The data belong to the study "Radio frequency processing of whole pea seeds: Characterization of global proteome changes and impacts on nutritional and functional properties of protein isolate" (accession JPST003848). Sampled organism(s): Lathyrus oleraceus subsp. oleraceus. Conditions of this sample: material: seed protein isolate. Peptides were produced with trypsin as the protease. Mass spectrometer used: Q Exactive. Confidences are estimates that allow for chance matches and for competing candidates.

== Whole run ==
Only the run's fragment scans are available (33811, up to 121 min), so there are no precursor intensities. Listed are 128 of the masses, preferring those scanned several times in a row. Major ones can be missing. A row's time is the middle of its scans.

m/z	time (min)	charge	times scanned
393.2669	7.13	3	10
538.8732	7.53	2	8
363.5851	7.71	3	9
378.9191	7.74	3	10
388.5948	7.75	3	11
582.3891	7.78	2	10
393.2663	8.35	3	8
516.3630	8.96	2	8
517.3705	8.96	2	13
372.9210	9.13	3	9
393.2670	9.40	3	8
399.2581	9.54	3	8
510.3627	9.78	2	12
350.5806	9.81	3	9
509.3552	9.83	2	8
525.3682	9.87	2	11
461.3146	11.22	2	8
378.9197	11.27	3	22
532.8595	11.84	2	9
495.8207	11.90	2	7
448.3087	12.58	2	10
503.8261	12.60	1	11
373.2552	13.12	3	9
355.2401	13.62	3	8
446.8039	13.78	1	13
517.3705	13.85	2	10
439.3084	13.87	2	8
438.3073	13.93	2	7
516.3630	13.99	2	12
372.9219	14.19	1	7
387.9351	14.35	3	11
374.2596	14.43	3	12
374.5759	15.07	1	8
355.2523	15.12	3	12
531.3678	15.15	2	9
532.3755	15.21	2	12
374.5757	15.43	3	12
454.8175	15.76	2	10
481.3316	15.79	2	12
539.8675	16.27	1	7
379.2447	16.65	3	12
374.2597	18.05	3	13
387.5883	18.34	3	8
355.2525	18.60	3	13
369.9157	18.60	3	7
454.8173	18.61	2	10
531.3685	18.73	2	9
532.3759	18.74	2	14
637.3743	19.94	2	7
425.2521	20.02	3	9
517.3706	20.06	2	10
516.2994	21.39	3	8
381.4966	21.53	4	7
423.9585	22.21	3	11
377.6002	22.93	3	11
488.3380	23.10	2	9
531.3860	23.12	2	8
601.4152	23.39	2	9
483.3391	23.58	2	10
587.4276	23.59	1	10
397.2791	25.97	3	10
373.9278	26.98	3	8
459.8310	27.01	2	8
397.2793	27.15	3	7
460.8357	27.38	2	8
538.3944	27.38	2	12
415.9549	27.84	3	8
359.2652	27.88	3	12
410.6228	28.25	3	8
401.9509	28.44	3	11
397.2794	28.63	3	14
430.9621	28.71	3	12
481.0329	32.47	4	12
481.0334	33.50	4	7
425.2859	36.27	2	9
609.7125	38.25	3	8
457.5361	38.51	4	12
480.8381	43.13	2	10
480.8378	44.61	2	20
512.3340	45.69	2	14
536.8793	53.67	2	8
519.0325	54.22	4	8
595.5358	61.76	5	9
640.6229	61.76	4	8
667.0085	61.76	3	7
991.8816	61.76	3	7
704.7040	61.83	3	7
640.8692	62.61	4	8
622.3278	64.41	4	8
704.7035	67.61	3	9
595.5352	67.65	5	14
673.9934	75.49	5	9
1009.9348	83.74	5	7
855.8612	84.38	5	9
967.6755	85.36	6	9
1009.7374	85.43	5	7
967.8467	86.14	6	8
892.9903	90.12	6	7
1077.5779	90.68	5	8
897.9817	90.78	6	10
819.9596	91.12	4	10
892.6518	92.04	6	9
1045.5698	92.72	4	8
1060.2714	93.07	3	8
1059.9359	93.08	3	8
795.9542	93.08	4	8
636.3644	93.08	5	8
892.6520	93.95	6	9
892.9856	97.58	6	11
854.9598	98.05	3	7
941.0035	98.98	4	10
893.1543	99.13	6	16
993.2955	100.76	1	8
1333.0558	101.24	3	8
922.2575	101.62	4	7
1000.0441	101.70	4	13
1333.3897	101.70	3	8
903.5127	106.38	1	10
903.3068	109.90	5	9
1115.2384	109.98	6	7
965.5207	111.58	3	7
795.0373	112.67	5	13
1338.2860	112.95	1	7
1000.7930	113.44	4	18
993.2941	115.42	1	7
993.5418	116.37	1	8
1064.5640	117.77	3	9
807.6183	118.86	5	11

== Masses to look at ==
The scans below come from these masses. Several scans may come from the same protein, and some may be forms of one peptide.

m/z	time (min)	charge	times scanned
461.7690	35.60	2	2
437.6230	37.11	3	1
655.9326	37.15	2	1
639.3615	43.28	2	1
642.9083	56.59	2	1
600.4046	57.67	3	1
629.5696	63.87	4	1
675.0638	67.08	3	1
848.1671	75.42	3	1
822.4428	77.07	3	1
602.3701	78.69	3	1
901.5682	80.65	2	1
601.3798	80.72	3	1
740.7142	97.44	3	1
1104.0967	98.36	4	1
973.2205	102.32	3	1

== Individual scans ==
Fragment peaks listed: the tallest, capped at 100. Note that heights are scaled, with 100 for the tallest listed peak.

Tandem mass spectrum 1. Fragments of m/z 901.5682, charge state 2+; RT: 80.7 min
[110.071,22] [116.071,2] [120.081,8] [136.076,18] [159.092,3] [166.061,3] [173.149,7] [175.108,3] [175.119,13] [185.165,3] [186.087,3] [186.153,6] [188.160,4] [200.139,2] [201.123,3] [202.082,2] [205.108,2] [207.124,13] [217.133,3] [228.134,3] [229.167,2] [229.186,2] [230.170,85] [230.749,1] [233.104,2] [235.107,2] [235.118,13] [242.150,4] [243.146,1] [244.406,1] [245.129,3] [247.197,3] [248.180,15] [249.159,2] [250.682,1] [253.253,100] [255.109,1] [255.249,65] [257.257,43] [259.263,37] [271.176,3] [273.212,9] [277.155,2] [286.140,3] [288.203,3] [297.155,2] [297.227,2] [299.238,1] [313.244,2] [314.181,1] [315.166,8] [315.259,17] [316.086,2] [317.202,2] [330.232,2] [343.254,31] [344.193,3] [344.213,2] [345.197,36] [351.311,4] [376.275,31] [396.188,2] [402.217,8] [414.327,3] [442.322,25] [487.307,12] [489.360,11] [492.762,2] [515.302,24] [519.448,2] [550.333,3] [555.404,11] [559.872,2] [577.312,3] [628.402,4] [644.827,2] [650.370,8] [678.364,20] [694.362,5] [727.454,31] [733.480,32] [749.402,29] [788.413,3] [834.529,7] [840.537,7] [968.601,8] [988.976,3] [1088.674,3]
Peak assignments: 376.275 is y1 +K[TMT6plex]; 489.360 is y2 +I; 733.480 is y4 +PF; 834.529 is y5 +T; 343.254 is b1 +[TMT6plex]-I; 442.322 is b2 +V; 555.404 is b3 +L; 727.454 is b5 +GD; 840.537 is b6 +L; 968.601 is b7 +Q; 315.259 is a1; 414.327 is a2; 286.140 is internal LGD; 120.081 is imm. F; 230.170 is cleaved tag
Ranking:
1. [TMT6plex]-IVLGDLQTPFIK[TMT6plex]	99%
From: Coatomer subunit alpha (KIW84_064712, A0A9D4WCI4)

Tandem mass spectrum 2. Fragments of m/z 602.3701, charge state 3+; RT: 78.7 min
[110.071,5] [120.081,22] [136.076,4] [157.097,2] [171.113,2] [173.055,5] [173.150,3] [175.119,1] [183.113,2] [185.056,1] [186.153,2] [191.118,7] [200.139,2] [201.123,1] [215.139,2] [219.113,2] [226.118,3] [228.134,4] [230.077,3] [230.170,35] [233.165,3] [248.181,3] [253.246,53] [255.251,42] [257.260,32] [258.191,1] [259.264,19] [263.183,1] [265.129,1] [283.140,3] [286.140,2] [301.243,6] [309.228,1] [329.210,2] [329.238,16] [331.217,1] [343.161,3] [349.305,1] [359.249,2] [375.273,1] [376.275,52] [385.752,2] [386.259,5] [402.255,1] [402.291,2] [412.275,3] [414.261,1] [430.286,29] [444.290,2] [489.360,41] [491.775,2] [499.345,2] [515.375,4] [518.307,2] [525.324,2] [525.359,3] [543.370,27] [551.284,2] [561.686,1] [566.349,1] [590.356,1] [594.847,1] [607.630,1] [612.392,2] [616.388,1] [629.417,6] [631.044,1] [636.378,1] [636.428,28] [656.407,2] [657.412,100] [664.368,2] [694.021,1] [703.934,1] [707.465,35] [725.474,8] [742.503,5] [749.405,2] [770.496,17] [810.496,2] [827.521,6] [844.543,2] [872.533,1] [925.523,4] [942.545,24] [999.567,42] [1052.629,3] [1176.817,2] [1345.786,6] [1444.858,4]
Peak assignments: 376.275 is y1 +K[TMT6plex]; 489.360 is y2 +L; 636.428 is y3 +F; 707.465 is y4 +A; 518.307 is y8++; 329.238 is b1 +[TMT6plex]-V; 430.286 is b2 +T; 543.370 is b3 +L; 657.412 is b4 +N; 770.496 is b5 +I; 827.521 is b6 +G; 942.545 is b7 +D; 999.567 is b8 +G; 359.249 is y1-NH3; 412.275 is b2-H2O; 525.359 is b3-H2O; 810.496 is b6-NH3; 925.523 is b7-NH3; 301.243 is a1; 402.291 is a2; 515.375 is a3; 629.417 is a4; 742.503 is a5; 157.097 is internal GV; 171.113 is internal IG; 173.055 is internal GD; 191.118 is internal AF-CO; 200.139 is internal LN-CO; 215.139 is internal TL; 219.113 is internal AF; 228.134 is internal LN; 230.077 is internal GDG; 286.140 is internal IGD; 343.161 is internal IGDG; 120.081 is imm. F; 230.170 is cleaved tag
Ranking:
1. [TMT6plex]-VTLNIGDGVAFLK[TMT6plex]	99%
From: Spermidine synthase 1 (SPDSYN1, Q9ZTR1)

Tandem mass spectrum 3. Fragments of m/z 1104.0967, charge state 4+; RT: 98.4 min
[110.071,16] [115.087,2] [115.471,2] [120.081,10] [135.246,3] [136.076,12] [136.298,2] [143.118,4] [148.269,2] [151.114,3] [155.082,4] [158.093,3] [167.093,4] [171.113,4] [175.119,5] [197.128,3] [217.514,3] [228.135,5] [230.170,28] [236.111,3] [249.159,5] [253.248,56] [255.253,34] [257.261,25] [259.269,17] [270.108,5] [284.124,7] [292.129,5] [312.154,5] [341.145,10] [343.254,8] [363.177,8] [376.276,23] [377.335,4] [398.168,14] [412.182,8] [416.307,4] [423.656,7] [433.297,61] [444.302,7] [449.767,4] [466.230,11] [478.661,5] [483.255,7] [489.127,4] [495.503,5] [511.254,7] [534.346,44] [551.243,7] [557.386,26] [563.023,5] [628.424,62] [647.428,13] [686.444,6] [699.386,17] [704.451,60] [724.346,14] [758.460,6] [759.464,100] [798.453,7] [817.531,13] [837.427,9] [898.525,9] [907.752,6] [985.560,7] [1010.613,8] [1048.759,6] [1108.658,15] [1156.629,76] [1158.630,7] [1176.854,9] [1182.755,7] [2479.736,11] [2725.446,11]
Peak assignments: 376.276 is y1 +K[TMT6plex]; 433.297 is y2 +G; 534.346 is y3 +T; 647.428 is y4 +L; 704.451 is y5 +G; 817.531 is y6 +L; 1108.658 is y9 +GAY; 444.302 is b2 +[TMT6plex]-TL; 557.386 is b3 +L; 628.424 is b4 +A; 759.464 is b5 +M; 985.560 is b7 +PE; 1156.629 is b9 +NG; 686.444 is y5-H2O; 416.307 is a2; 143.118 is internal GI-CO; 155.082 is internal PG; 171.113 is internal GI; 228.135 is internal GIG; 284.124 is internal PGE; 292.129 is internal GAY; 312.154 is internal PDV; 341.145 is internal PEN; 398.168 is internal PENG; 412.182 is internal PGEGA; 511.254 is internal PENGI; 110.071 is imm. H; 120.081 is imm. F; 136.076 is imm. Y; 230.170 is cleaved tag
Ranking:
1. [TMT6plex]-TLLAMPENGIGLFPDVGFAHIAAQTPGEGAVGAYLGLTGK[TMT6plex] as its M+1 isotope	65%
2. [TMT6plex]-TLLAMPENGIGLFPDVGFAHIAAQ[Deamidated]TPGEGAVGAYLGLTGK[TMT6plex]	15%
3. [TMT6plex]-TLLAMPEN[Deamidated]GIGLFPDVGFAHIAAQTPGEGAVGAYLGLTGK[TMT6plex]	5%
The extra dalton could be deamidation or an isotope peak.
From: 3-hydroxyisobutyryl-CoA hydrolase (KIW84_070377, A0A9D4VFK8)

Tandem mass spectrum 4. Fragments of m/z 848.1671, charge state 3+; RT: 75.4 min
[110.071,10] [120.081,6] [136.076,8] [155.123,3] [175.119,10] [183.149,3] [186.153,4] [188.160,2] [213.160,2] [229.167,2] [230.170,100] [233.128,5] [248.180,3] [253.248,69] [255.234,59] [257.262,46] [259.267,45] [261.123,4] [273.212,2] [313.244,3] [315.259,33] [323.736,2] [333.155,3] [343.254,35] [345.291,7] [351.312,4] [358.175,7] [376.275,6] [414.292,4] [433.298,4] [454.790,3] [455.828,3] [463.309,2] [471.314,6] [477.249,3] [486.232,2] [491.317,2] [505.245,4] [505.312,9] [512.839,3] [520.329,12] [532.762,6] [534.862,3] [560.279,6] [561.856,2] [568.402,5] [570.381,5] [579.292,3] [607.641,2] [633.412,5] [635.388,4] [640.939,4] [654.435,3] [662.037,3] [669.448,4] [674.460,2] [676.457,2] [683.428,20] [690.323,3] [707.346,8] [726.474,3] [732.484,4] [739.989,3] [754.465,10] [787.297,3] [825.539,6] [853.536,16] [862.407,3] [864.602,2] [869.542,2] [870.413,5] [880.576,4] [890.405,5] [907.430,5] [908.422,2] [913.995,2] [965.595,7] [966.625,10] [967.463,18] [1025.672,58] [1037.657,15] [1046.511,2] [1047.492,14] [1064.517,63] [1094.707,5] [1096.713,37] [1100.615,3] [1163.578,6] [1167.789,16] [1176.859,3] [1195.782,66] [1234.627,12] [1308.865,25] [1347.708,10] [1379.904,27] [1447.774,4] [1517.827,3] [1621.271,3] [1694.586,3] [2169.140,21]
Peak assignments: 175.119 is y1 +R; 560.279 is y5; 707.346 is y6 +F; 870.413 is y7 +Y; 967.463 is y8 +P; 1064.517 is y9 +P; 532.762 is y9++; 1163.578 is y10 +V; 1234.627 is y11 +A; 1347.708 is y12 +I; 1100.615 is y18++; 343.254 is b1 +[TMT6plex]-I; 455.828 is b4++ +PIK[TMT6plex]; 1025.672 is b5 +D; 1096.713 is b6 +A; 1195.782 is b7 +V; 1308.865 is b8 +I; 1379.904 is b9 +A; 739.989 is b10++ +V; 358.175 is y3-NH3; 486.232 is y4-NH3; 690.323 is y6-NH3; 1046.511 is y9-H2O; 1047.492 is y9-NH3; 315.259 is a1; 1167.789 is a7; 213.160 is internal VI; 233.128 is internal PY-CO; 261.123 is internal PY; 333.155 is internal FGQ; 505.245 is internal PPYF; 568.402 is internal PIK[TMT6plex]; 683.428 is internal PIK[TMT6plex]D; 754.465 is internal PIK[TMT6plex]DA; 853.536 is internal PIK[TMT6plex]DAV; 120.081 is imm. F; 136.076 is imm. Y; 230.170 is cleaved tag
Ranking:
1. [TMT6plex]-IPIK[TMT6plex]DAVIAVPPYFGQAER	99%
From: Heat shock 70 kDa protein 17 (KIW84_053146, A0A9D4WS67)

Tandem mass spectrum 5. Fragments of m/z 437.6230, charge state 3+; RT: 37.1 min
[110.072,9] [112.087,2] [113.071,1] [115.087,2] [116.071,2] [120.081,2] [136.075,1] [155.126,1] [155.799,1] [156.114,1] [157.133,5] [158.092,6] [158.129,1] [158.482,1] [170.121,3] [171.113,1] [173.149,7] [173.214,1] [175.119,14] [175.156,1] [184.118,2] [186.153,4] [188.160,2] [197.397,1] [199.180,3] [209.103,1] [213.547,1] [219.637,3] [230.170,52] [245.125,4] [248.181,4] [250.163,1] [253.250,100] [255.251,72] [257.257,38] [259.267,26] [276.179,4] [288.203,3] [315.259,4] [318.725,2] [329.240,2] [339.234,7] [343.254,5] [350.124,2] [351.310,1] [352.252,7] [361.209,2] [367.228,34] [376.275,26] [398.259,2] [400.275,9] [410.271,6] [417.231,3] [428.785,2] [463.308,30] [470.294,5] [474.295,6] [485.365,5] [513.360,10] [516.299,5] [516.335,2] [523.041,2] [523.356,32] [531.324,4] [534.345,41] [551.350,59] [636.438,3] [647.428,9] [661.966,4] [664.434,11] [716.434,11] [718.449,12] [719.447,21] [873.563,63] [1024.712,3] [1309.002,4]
Peak assignments: 376.275 is y1 +K[TMT6plex]; 463.308 is y2 +S; 534.345 is y3 +A; 647.428 is y4 +I; 367.228 is b1 +[TMT6plex]-H; 184.118 is b1++; 219.637 is b2++ +A; 551.350 is b3 +I; 276.179 is b3++; 664.434 is b4 +I; 516.335 is y3-H2O; 428.785 is y6-NH3++; 339.234 is a1; 410.271 is a2; 523.356 is a3; 636.438 is a4; 110.072 is imm. H; 230.170 is cleaved tag
Ranking:
1. [TMT6plex]-HAIIIASK[TMT6plex]	99%
From: Coatomer subunit alpha (KIW84_064712, A0A9D4WCI4)

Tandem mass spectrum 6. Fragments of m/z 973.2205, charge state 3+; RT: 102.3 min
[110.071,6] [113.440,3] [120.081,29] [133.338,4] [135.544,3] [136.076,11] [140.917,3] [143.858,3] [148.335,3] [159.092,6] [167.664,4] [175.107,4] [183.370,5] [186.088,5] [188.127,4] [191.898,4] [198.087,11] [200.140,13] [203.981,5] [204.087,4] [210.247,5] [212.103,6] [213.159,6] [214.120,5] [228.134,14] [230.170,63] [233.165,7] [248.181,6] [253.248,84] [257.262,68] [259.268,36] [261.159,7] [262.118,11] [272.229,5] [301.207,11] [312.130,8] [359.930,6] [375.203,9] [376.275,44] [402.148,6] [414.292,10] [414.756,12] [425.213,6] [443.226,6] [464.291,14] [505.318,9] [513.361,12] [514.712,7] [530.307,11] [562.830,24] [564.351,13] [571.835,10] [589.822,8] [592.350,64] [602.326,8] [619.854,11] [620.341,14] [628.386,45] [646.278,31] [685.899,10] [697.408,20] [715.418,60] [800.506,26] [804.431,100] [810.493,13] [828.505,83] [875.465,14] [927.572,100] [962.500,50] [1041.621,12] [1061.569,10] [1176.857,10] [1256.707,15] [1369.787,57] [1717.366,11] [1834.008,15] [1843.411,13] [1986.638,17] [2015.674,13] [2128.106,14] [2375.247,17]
Peak assignments: 376.275 is y1 +K[TMT6plex]; 505.318 is y2 +E; 592.350 is y3 +S; 804.431 is y5 +PD; 875.465 is y6 +A; 962.500 is y7 +S; 1061.569 is y8 +V; 301.207 is b1 +[TMT6plex]-A; 414.292 is b2 +L; 513.361 is b3 +V; 628.386 is b4 +D; 715.418 is b5 +S; 828.505 is b6 +L; 927.572 is b7 +V; 1041.621 is b8 +N; 1256.707 is b10 +TN; 1369.787 is b11 +L; 697.408 is b5-H2O; 810.493 is b6-H2O; 800.506 is a6; 200.140 is internal NL-CO; 213.159 is internal LV; 214.120 is internal VN; 228.134 is internal NL; 233.165 is internal LF-CO; 261.159 is internal LF; 262.118 is internal FN; 375.203 is internal NLF; 443.226 is internal NTNL; 120.081 is imm. F; 230.170 is cleaved tag
Ranking:
1. [TMT6plex]-ALVDSLVNTNLFNILVSAPDSEK[TMT6plex]	99%
From: Survival protein SurE-like phosphatase/nucleotidase domain-containing protein (KIW84_046437, A0A9D4XRL4)

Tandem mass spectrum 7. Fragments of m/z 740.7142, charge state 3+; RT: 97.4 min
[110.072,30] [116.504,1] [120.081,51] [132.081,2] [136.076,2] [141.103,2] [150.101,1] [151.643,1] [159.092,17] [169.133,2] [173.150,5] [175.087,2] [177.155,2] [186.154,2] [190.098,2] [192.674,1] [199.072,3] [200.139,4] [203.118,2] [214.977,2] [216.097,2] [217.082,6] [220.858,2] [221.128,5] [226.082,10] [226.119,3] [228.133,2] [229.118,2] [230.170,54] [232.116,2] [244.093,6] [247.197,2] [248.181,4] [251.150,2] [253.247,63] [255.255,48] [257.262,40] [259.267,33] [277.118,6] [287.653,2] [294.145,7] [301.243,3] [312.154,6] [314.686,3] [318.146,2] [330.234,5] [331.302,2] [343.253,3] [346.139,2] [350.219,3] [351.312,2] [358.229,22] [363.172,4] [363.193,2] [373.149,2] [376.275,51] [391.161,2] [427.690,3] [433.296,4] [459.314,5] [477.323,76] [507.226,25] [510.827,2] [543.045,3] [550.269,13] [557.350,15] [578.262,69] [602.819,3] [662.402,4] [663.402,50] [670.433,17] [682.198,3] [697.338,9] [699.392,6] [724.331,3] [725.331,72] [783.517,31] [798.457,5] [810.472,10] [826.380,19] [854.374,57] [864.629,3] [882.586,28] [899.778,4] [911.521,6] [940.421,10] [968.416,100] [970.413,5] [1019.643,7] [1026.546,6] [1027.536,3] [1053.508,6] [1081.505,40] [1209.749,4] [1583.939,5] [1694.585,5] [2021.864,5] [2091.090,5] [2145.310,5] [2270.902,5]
Peak assignments: 376.275 is y1 +K[+229.1629]; 477.323 is y2 +T; 663.402 is y3 +W; 810.472 is y4 +F; 911.521 is y5 +T; 1026.546 is y6 +D; 358.229 is b1 +[+229.1629]-Q; 507.226 is b2 +C[+45.9877]; 578.262 is b3 +A; 725.331 is b4 +F; 854.374 is b5 +E; 968.416 is b6 +N; 1081.505 is b7 +L; 459.314 is y2-H2O; 330.234 is a1; 550.269 is a3; 697.338 is a4; 826.380 is a5; 940.421 is a6; 1053.508 is a7; 199.072 is internal DT-H2O; 200.139 is internal NL-CO; 216.097 is internal EN-CO; 217.082 is internal DT; 226.082 is internal EN-H2O; 228.133 is internal NL; 229.118 is internal LD; 244.093 is internal EN; 277.118 is internal FE; 373.149 is internal FEN-H2O; 391.161 is internal FEN; 120.081 is imm. F; 159.092 is imm. W; 230.170 is cleaved tag
Ranking:
1. [+229.1629]-QC[+45.9877]AFENLLDTFWTK[+229.1629]	90%
From: peptide-methionine (S)-S-oxide reductase (KIW84_020300, A0A9D4Y6R3)

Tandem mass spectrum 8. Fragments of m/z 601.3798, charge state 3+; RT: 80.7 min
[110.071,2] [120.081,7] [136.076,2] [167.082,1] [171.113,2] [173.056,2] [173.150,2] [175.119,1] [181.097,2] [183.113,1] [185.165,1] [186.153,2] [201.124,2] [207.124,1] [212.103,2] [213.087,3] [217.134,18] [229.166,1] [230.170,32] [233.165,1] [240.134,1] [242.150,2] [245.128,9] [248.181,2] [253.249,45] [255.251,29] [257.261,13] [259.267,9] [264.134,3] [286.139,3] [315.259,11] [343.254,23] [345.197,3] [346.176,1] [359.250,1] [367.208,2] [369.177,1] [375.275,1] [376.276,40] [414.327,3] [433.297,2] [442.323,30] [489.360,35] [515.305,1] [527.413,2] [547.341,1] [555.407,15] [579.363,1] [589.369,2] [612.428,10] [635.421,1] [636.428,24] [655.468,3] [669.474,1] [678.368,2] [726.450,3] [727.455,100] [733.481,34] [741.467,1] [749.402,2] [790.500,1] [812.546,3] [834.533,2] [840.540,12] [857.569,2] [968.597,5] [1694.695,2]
The same neutral mass as scan 1, in a different charge state and at about the same time. The peaks in common include scan 1's b3, b5, b6, b7, y1, y2, y4 and y5.
Peak assignments: 376.276 is y1 +K[TMT6plex]; 489.360 is y2 +I; 636.428 is y3 +F; 733.481 is y4 +P; 834.533 is y5 +T; 343.254 is b1 +[TMT6plex]-I; 442.323 is b2 +V; 555.407 is b3 +L; 612.428 is b4 +G; 727.455 is b5 +D; 840.540 is b6 +L; 968.597 is b7 +Q; 359.250 is y1-NH3; 315.259 is a1; 414.327 is a2; 527.413 is a3; 812.546 is a6; 171.113 is internal LG; 173.056 is internal GD; 217.134 is internal PF-CO; 242.150 is internal LQ; 245.128 is internal PF; 286.139 is internal LGD; 346.176 is internal TPF; 120.081 is imm. F; 230.170 is cleaved tag
Ranking:
1. [TMT6plex]-IVLGDLQTPFIK[TMT6plex]	99%
From: Coatomer subunit alpha (KIW84_064712, A0A9D4WCI4)

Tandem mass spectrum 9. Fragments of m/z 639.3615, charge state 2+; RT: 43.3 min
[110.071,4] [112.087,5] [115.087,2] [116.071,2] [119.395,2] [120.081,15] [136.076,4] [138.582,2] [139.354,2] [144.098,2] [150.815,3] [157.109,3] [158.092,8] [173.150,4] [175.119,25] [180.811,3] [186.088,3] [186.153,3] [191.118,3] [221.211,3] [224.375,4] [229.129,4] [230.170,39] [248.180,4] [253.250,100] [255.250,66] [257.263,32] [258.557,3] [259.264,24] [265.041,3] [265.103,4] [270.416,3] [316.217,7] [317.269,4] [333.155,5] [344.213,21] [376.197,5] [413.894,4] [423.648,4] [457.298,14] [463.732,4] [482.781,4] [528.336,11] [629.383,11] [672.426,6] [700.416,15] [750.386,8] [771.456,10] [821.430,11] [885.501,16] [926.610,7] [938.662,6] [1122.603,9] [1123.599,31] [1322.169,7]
Peak assignments: 175.119 is y1 +R; 750.386 is y7; 821.430 is y8 +A; 344.213 is b1 +[TMT6plex]-N; 457.298 is b2 +L; 528.336 is b3 +A; 629.383 is b4 +T; 700.416 is b5 +A; 771.456 is b6 +A; 885.501 is b7 +N; 157.109 is y1-H2O; 158.092 is y1-NH3; 229.129 is y2-NH3; 376.197 is y3-NH3; 316.217 is a1; 672.426 is a5; 333.155 is internal ANF; 112.087 is imm. R-NH3; 120.081 is imm. F; 230.170 is cleaved tag
Ranking:
1. [TMT6plex]-NLATAANFAR	99%
From: Coatomer subunit alpha (KIW84_064712, A0A9D4WCI4)

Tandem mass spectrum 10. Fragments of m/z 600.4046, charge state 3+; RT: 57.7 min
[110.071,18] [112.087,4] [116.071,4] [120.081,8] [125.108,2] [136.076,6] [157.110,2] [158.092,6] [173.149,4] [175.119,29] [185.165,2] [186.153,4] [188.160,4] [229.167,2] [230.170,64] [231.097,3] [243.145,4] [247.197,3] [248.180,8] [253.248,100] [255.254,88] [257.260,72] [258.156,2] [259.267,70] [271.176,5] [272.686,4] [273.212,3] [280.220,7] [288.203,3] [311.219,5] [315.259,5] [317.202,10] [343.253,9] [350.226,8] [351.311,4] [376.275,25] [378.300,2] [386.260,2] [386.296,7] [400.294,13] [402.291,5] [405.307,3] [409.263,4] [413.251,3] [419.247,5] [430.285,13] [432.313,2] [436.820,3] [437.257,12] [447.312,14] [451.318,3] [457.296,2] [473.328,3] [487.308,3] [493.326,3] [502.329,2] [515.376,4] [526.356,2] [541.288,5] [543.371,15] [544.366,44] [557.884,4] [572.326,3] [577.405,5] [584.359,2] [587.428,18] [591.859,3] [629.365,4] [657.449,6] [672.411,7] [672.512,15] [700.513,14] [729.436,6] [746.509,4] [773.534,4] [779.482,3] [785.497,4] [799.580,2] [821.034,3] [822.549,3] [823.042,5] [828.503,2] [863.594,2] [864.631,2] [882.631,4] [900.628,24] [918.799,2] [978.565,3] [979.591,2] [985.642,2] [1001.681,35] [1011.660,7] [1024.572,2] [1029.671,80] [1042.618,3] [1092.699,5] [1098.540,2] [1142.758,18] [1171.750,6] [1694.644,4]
Peak assignments: 376.275 is y1 +K[TMT6plex]; 447.312 is y2 +A; 544.366 is y3 +P; 272.686 is y3++; 657.449 is y4 +L; 587.428 is b1 +[TMT6plex]-K[TMT6plex]; 700.513 is b2 +I; 799.580 is b3 +V; 400.294 is b3++; 900.628 is b4 +T; 1029.671 is b5 +E; 1142.758 is b6 +I; 430.285 is y2-NH3; 526.356 is y3-H2O; 1011.660 is b5-H2O; 672.512 is a2; 1001.681 is a5; 230.170 is cleaved tag
Ranking:
1. [TMT6plex]-K[TMT6plex]IVTEILPAK[TMT6plex]	99%
From: peptide-methionine (S)-S-oxide reductase (KIW84_020300, A0A9D4Y6R3)

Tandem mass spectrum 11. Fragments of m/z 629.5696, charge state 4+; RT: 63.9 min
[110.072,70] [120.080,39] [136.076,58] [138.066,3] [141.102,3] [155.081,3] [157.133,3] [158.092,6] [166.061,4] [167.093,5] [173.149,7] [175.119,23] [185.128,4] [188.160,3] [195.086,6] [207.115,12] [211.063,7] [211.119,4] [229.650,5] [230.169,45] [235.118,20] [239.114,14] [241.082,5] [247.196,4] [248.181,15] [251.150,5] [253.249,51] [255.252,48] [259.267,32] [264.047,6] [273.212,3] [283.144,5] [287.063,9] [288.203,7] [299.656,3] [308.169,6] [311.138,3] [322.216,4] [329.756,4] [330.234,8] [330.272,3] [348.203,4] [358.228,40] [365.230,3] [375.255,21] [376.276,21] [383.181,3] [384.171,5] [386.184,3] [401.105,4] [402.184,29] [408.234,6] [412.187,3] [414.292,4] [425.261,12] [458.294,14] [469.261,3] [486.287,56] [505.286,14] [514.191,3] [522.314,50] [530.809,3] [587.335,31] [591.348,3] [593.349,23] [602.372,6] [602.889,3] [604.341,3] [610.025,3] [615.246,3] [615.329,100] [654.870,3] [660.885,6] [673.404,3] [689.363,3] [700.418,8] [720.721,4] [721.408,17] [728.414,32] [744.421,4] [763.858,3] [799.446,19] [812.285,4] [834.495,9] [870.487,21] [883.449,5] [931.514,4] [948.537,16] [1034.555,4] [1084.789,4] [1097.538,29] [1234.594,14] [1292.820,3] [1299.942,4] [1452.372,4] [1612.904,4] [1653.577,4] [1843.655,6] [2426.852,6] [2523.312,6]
Peak assignments: 175.119 is y1 +R; 288.203 is y2 +L; 425.261 is y3 +H; 522.314 is y4 +P; 593.349 is y5 +A; 721.408 is y6 +Q; 834.495 is y7 +L; 948.537 is y8 +N; 1097.538 is y9 +C[+45.9877]; 1234.594 is y10 +H; 358.228 is b1 +[+229.1629]-Q; 486.287 is b2 +Q; 615.329 is b3 +E; 728.414 is b4 +L; 799.446 is b5 +A; 870.487 is b6 +A; 158.092 is y1-NH3; 408.234 is y3-NH3; 505.286 is y4-NH3; 931.514 is y8-NH3; 469.261 is b2-NH3; 330.234 is a1; 458.294 is a2; 587.335 is a3; 700.418 is a4; 157.133 is internal LA-CO; 185.128 is internal LA; 211.119 is internal TH-CO; 235.118 is internal PH; 239.114 is internal TH; 251.150 is internal HL; 264.047 is internal C[+45.9877]N; 283.144 is internal YF-CO; 287.063 is internal HC[+45.9877]; 311.138 is internal YF; 348.203 is internal PHL; 386.184 is internal FTH; 401.105 is internal HC[+45.9877]N; 412.187 is internal YFT; 514.191 is internal HC[+45.9877]NL; 110.072 is imm. H; 120.080 is imm. F; 136.076 is imm. Y; 230.169 is cleaved tag
Ranking:
1. [+229.1629]-QQELAAYFTHC[+45.9877]NLQAPHLR	90%
From: Coatomer subunit alpha (KIW84_064712, A0A9D4WCI4)

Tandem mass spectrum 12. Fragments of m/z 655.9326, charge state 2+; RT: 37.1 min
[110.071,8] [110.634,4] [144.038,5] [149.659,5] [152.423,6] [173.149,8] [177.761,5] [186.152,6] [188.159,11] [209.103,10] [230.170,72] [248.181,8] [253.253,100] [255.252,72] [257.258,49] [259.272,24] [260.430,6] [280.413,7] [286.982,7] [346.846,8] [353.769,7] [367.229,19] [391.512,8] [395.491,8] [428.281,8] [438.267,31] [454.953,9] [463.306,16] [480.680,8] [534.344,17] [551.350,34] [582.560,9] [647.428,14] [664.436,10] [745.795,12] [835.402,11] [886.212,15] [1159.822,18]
Same neutral mass as scan 5, in a different charge state and at about the same time. Recurring here: scan 5's b1, b3, b4, y2, y3 and y4.
Peak assignments: 463.306 is y2 +SK[TMT6plex]; 534.344 is y3 +A; 647.428 is y4 +I; 367.229 is b1 +[TMT6plex]-H; 438.267 is b2 +A; 551.350 is b3 +I; 664.436 is b4 +I; 110.071 is imm. H; 230.170 is cleaved tag
Ranking:
1. [TMT6plex]-HAIIIASK[TMT6plex]	99%
From: Coatomer subunit alpha (KIW84_064712, A0A9D4WCI4)

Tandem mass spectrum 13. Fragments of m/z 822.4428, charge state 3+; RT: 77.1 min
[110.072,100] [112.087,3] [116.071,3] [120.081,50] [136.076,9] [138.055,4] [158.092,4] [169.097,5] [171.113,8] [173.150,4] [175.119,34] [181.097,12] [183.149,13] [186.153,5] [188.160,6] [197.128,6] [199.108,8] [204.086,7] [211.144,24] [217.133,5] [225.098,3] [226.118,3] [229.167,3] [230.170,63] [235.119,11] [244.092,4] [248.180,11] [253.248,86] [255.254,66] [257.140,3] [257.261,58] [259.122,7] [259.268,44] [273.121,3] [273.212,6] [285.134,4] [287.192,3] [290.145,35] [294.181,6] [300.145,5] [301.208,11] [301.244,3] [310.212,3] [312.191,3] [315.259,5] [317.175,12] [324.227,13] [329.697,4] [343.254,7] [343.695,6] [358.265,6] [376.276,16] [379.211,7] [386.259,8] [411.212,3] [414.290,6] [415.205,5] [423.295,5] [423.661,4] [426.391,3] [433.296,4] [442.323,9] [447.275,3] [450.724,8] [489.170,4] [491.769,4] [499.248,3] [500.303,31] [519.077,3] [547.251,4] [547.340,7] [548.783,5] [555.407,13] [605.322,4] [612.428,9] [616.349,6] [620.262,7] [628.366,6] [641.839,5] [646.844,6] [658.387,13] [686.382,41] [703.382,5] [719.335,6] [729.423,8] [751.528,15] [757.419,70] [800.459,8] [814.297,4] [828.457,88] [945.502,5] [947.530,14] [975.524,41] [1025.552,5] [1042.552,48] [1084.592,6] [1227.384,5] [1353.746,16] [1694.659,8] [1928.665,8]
Peak assignments: 175.119 is y1 +R; 290.145 is y2 +D; 620.262 is y6; 719.335 is y7 +V; 945.502 is y9 +LI; 1042.552 is y10 +P; 1353.746 is y13 +PTL; 287.192 is b1 +[TMT6plex]-G; 386.259 is b2 +V; 500.303 is b3 +N; 686.382 is b4 +W; 757.419 is b5 +A; 828.457 is b6 +A; 975.524 is b7 +F; 605.322 is b9++ +HP; 158.092 is y1-NH3; 273.121 is y2-NH3; 646.844 is b10-H2O++; 703.382 is b11-H2O++; 358.265 is a2; 658.387 is a4; 729.423 is a5; 800.459 is a6; 947.530 is a7; 171.113 is internal PT-CO; 181.097 is internal PT-H2O; 183.149 is internal LP-CO; 199.108 is internal PT; 211.144 is internal LP; 235.119 is internal HP; 244.092 is internal GAD; 257.140 is internal FH-CO; 285.134 is internal FH; 294.181 is internal PTL-H2O; 312.191 is internal PTL; 324.227 is internal LPL; 423.295 is internal PLIV; 110.072 is imm. H; 112.087 is imm. R-NH3; 120.081 is imm. F; 230.170 is cleaved tag
Ranking:
1. [TMT6plex]-GVNWAAFHPTLPLIVSGADDR	99%
From: a variant or close relative of Coatomer subunit alpha (KIW84_064712, A0A9D4WCI4)

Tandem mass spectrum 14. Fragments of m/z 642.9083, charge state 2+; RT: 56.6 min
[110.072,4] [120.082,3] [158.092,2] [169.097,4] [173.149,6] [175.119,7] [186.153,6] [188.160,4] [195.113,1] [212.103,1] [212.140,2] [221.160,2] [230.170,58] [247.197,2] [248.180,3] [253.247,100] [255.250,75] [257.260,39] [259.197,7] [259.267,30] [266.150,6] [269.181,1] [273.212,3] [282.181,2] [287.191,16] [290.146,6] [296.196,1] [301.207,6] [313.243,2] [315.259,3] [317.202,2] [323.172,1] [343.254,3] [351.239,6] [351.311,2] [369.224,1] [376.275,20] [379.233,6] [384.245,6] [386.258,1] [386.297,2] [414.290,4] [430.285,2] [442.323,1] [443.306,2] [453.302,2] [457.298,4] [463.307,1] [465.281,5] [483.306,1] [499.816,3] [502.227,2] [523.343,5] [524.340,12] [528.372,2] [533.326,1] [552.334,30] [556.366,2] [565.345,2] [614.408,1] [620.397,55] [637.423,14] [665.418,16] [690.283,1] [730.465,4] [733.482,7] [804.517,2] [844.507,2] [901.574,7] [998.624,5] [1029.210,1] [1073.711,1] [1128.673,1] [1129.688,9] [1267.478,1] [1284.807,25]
Peak assignments: 376.275 is y1 +K[TMT6plex]; 523.343 is y2 +F; 620.397 is y3 +P; 733.482 is y4 +L; 804.517 is y5 +A; 901.574 is y6 +P; 998.624 is y7 +P; 499.816 is y7++; 287.191 is b1 +[TMT6plex]-G; 384.245 is b2 +P; 552.334 is b4 +PA; 665.418 is b5 +L; 259.197 is a1; 453.302 is a3; 524.340 is a4; 637.423 is a5; 1284.807 is precursor; 266.150 is internal PPA; 282.181 is internal PAL; 379.233 is internal PPAL; 120.082 is imm. F; 230.170 is cleaved tag
Ranking:
1. [TMT6plex]-GPPALPFK[TMT6plex]	99%
From: Coatomer subunit alpha (KIW84_064712, A0A9D4WCI4)

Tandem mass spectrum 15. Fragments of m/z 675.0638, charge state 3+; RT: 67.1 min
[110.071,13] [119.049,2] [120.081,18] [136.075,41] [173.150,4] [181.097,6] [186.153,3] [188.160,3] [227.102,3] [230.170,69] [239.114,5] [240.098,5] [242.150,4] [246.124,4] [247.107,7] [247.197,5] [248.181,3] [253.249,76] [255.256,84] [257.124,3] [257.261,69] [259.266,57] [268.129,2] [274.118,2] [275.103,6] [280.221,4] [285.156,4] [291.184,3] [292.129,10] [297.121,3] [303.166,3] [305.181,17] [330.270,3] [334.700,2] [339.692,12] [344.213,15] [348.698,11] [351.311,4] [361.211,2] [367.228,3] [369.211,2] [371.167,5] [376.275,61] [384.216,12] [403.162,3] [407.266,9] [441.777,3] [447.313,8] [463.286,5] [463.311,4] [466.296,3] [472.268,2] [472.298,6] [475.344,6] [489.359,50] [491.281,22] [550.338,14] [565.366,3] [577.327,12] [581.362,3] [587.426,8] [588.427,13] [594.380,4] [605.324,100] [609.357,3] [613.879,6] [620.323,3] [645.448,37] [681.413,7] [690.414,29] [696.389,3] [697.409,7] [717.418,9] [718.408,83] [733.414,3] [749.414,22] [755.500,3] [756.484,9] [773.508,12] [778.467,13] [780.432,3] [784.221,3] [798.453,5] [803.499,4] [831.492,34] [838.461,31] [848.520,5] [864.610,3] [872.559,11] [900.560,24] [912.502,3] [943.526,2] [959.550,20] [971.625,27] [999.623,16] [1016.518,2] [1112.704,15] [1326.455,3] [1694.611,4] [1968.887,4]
Peak assignments: 376.275 is y1 +K[TMT6plex]; 489.359 is y2 +L; 588.427 is y3 +V; 645.448 is y4 +G; 773.508 is y5 +Q; 344.213 is b1 +[TMT6plex]-N; 491.281 is b2 +F; 605.324 is b3 +N; 718.408 is b4 +I; 831.492 is b5 +I; 959.550 is b6 +Q; 756.484 is y5-NH3; 463.286 is a2; 577.327 is a3; 690.414 is a4; 803.499 is a5; 285.156 is internal QGV; 120.081 is imm. F; 136.075 is imm. Y; 230.170 is cleaved tag
Ranking:
1. [TMT6plex]-NFNIIQYQQGVLK[TMT6plex]	99%
From: Transferring glycosyl group transferase (KIW84_071043, A0A9D4VHS4)

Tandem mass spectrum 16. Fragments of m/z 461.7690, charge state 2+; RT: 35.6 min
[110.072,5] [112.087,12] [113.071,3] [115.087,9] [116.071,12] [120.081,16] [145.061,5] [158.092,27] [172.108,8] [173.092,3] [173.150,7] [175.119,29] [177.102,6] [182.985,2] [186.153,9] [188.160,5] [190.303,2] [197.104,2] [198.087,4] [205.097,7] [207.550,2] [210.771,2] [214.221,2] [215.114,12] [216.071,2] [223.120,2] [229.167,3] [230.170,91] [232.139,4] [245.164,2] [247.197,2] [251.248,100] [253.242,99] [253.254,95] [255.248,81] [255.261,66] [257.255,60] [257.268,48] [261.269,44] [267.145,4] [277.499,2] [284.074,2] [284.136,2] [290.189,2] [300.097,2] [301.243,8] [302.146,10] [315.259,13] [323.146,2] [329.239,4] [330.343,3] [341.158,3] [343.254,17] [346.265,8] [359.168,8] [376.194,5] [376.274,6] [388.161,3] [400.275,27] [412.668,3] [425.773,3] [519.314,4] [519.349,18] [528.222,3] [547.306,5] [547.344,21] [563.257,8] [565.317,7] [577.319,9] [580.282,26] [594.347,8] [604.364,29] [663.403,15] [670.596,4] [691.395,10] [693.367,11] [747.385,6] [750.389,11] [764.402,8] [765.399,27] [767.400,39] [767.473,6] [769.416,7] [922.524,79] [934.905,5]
Peak assignments: 175.119 is y1 +R; 232.139 is y2 +G; 376.194 is y4 +GS; 580.282 is y6 +GF; 343.254 is b1 +[TMT6plex]-L; 400.275 is b2 +G; 547.344 is b3 +F; 604.364 is b4 +G; 691.395 is b5 +S; 158.092 is y1-NH3; 215.114 is y2-NH3; 302.146 is y3-NH3; 359.168 is y4-NH3; 563.257 is y6-NH3; 315.259 is a1; 519.349 is a3; 663.403 is a5; 922.524 is precursor; 112.087 is imm. R-NH3; 120.081 is imm. F; 230.170 is cleaved tag
Ranking:
1. [TMT6plex]-LGFGSGR	98%
From: peptide-methionine (S)-S-oxide reductase (KIW84_020300, A0A9D4Y6R3)

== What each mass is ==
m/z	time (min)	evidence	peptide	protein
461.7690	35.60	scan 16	[TMT6plex]-LGFGSGR	peptide-methionine (S)-S-oxide reductase (A0A9D4Y6R3)
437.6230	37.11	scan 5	[TMT6plex]-HAIIIASK[TMT6plex]	Coatomer subunit alpha (A0A9D4WCI4)
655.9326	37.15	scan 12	[TMT6plex]-HAIIIASK[TMT6plex]	Coatomer subunit alpha (A0A9D4WCI4)
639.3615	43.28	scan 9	[TMT6plex]-NLATAANFAR	Coatomer subunit alpha (A0A9D4WCI4)
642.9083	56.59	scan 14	[TMT6plex]-GPPALPFK[TMT6plex]	Coatomer subunit alpha (A0A9D4WCI4)
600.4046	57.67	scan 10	[TMT6plex]-K[TMT6plex]IVTEILPAK[TMT6plex]	peptide-methionine (S)-S-oxide reductase (A0A9D4Y6R3)
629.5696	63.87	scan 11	[+229.1629]-QQELAAYFTHC[+45.9877]NLQAPHLR	Coatomer subunit alpha (A0A9D4WCI4)
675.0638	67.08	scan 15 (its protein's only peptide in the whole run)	[TMT6plex]-NFNIIQYQQGVLK[TMT6plex]	Transferring glycosyl group transferase (A0A9D4VHS4) (rests on one peptide)
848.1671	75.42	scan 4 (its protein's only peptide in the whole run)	[TMT6plex]-IPIK[TMT6plex]DAVIAVPPYFGQAER	Heat shock 70 kDa protein 17 (A0A9D4WS67) (rests on one peptide)
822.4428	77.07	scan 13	[TMT6plex]-GVNWAAFHPTLPLIVSGADDR	a variant or close relative of Coatomer subunit alpha (A0A9D4WCI4)
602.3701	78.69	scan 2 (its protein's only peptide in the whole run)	[TMT6plex]-VTLNIGDGVAFLK[TMT6plex]	SPDSYN1 (rests on one peptide)
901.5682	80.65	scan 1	[TMT6plex]-IVLGDLQTPFIK[TMT6plex]	Coatomer subunit alpha (A0A9D4WCI4)
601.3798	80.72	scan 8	[TMT6plex]-IVLGDLQTPFIK[TMT6plex]	Coatomer subunit alpha (A0A9D4WCI4)
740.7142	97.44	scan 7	[+229.1629]-QC[+45.9877]AFENLLDTFWTK[+229.1629]	peptide-methionine (S)-S-oxide reductase (A0A9D4Y6R3)
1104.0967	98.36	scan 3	[TMT6plex]-TLLAMPENGIGLFPDVGFAHIAAQTPGEGAVGAYLGLTGK[TMT6plex] as its M+1 isotope (uncertain)	3-hydroxyisobutyryl-CoA hydrolase (A0A9D4VFK8)
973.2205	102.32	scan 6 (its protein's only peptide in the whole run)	[TMT6plex]-ALVDSLVNTNLFNILVSAPDSEK[TMT6plex]	Survival protein SurE-like phosphatase/nucleotidase domain-containing protein (A0A9D4XRL4) (rests on one peptide)

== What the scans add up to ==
- Scans 1, 5, 8, 9, 11, 12, 13 and 14: 6 peptides of Coatomer subunit alpha (KIW84_064712, A0A9D4WCI4) or of its close relatives.
- Scans 7, 10 and 16: 3 peptides of peptide-methionine (S)-S-oxide reductase (KIW84_020300, A0A9D4Y6R3). These scans cover residues 71-77, 161-174 and 220-229 of its 266 residues.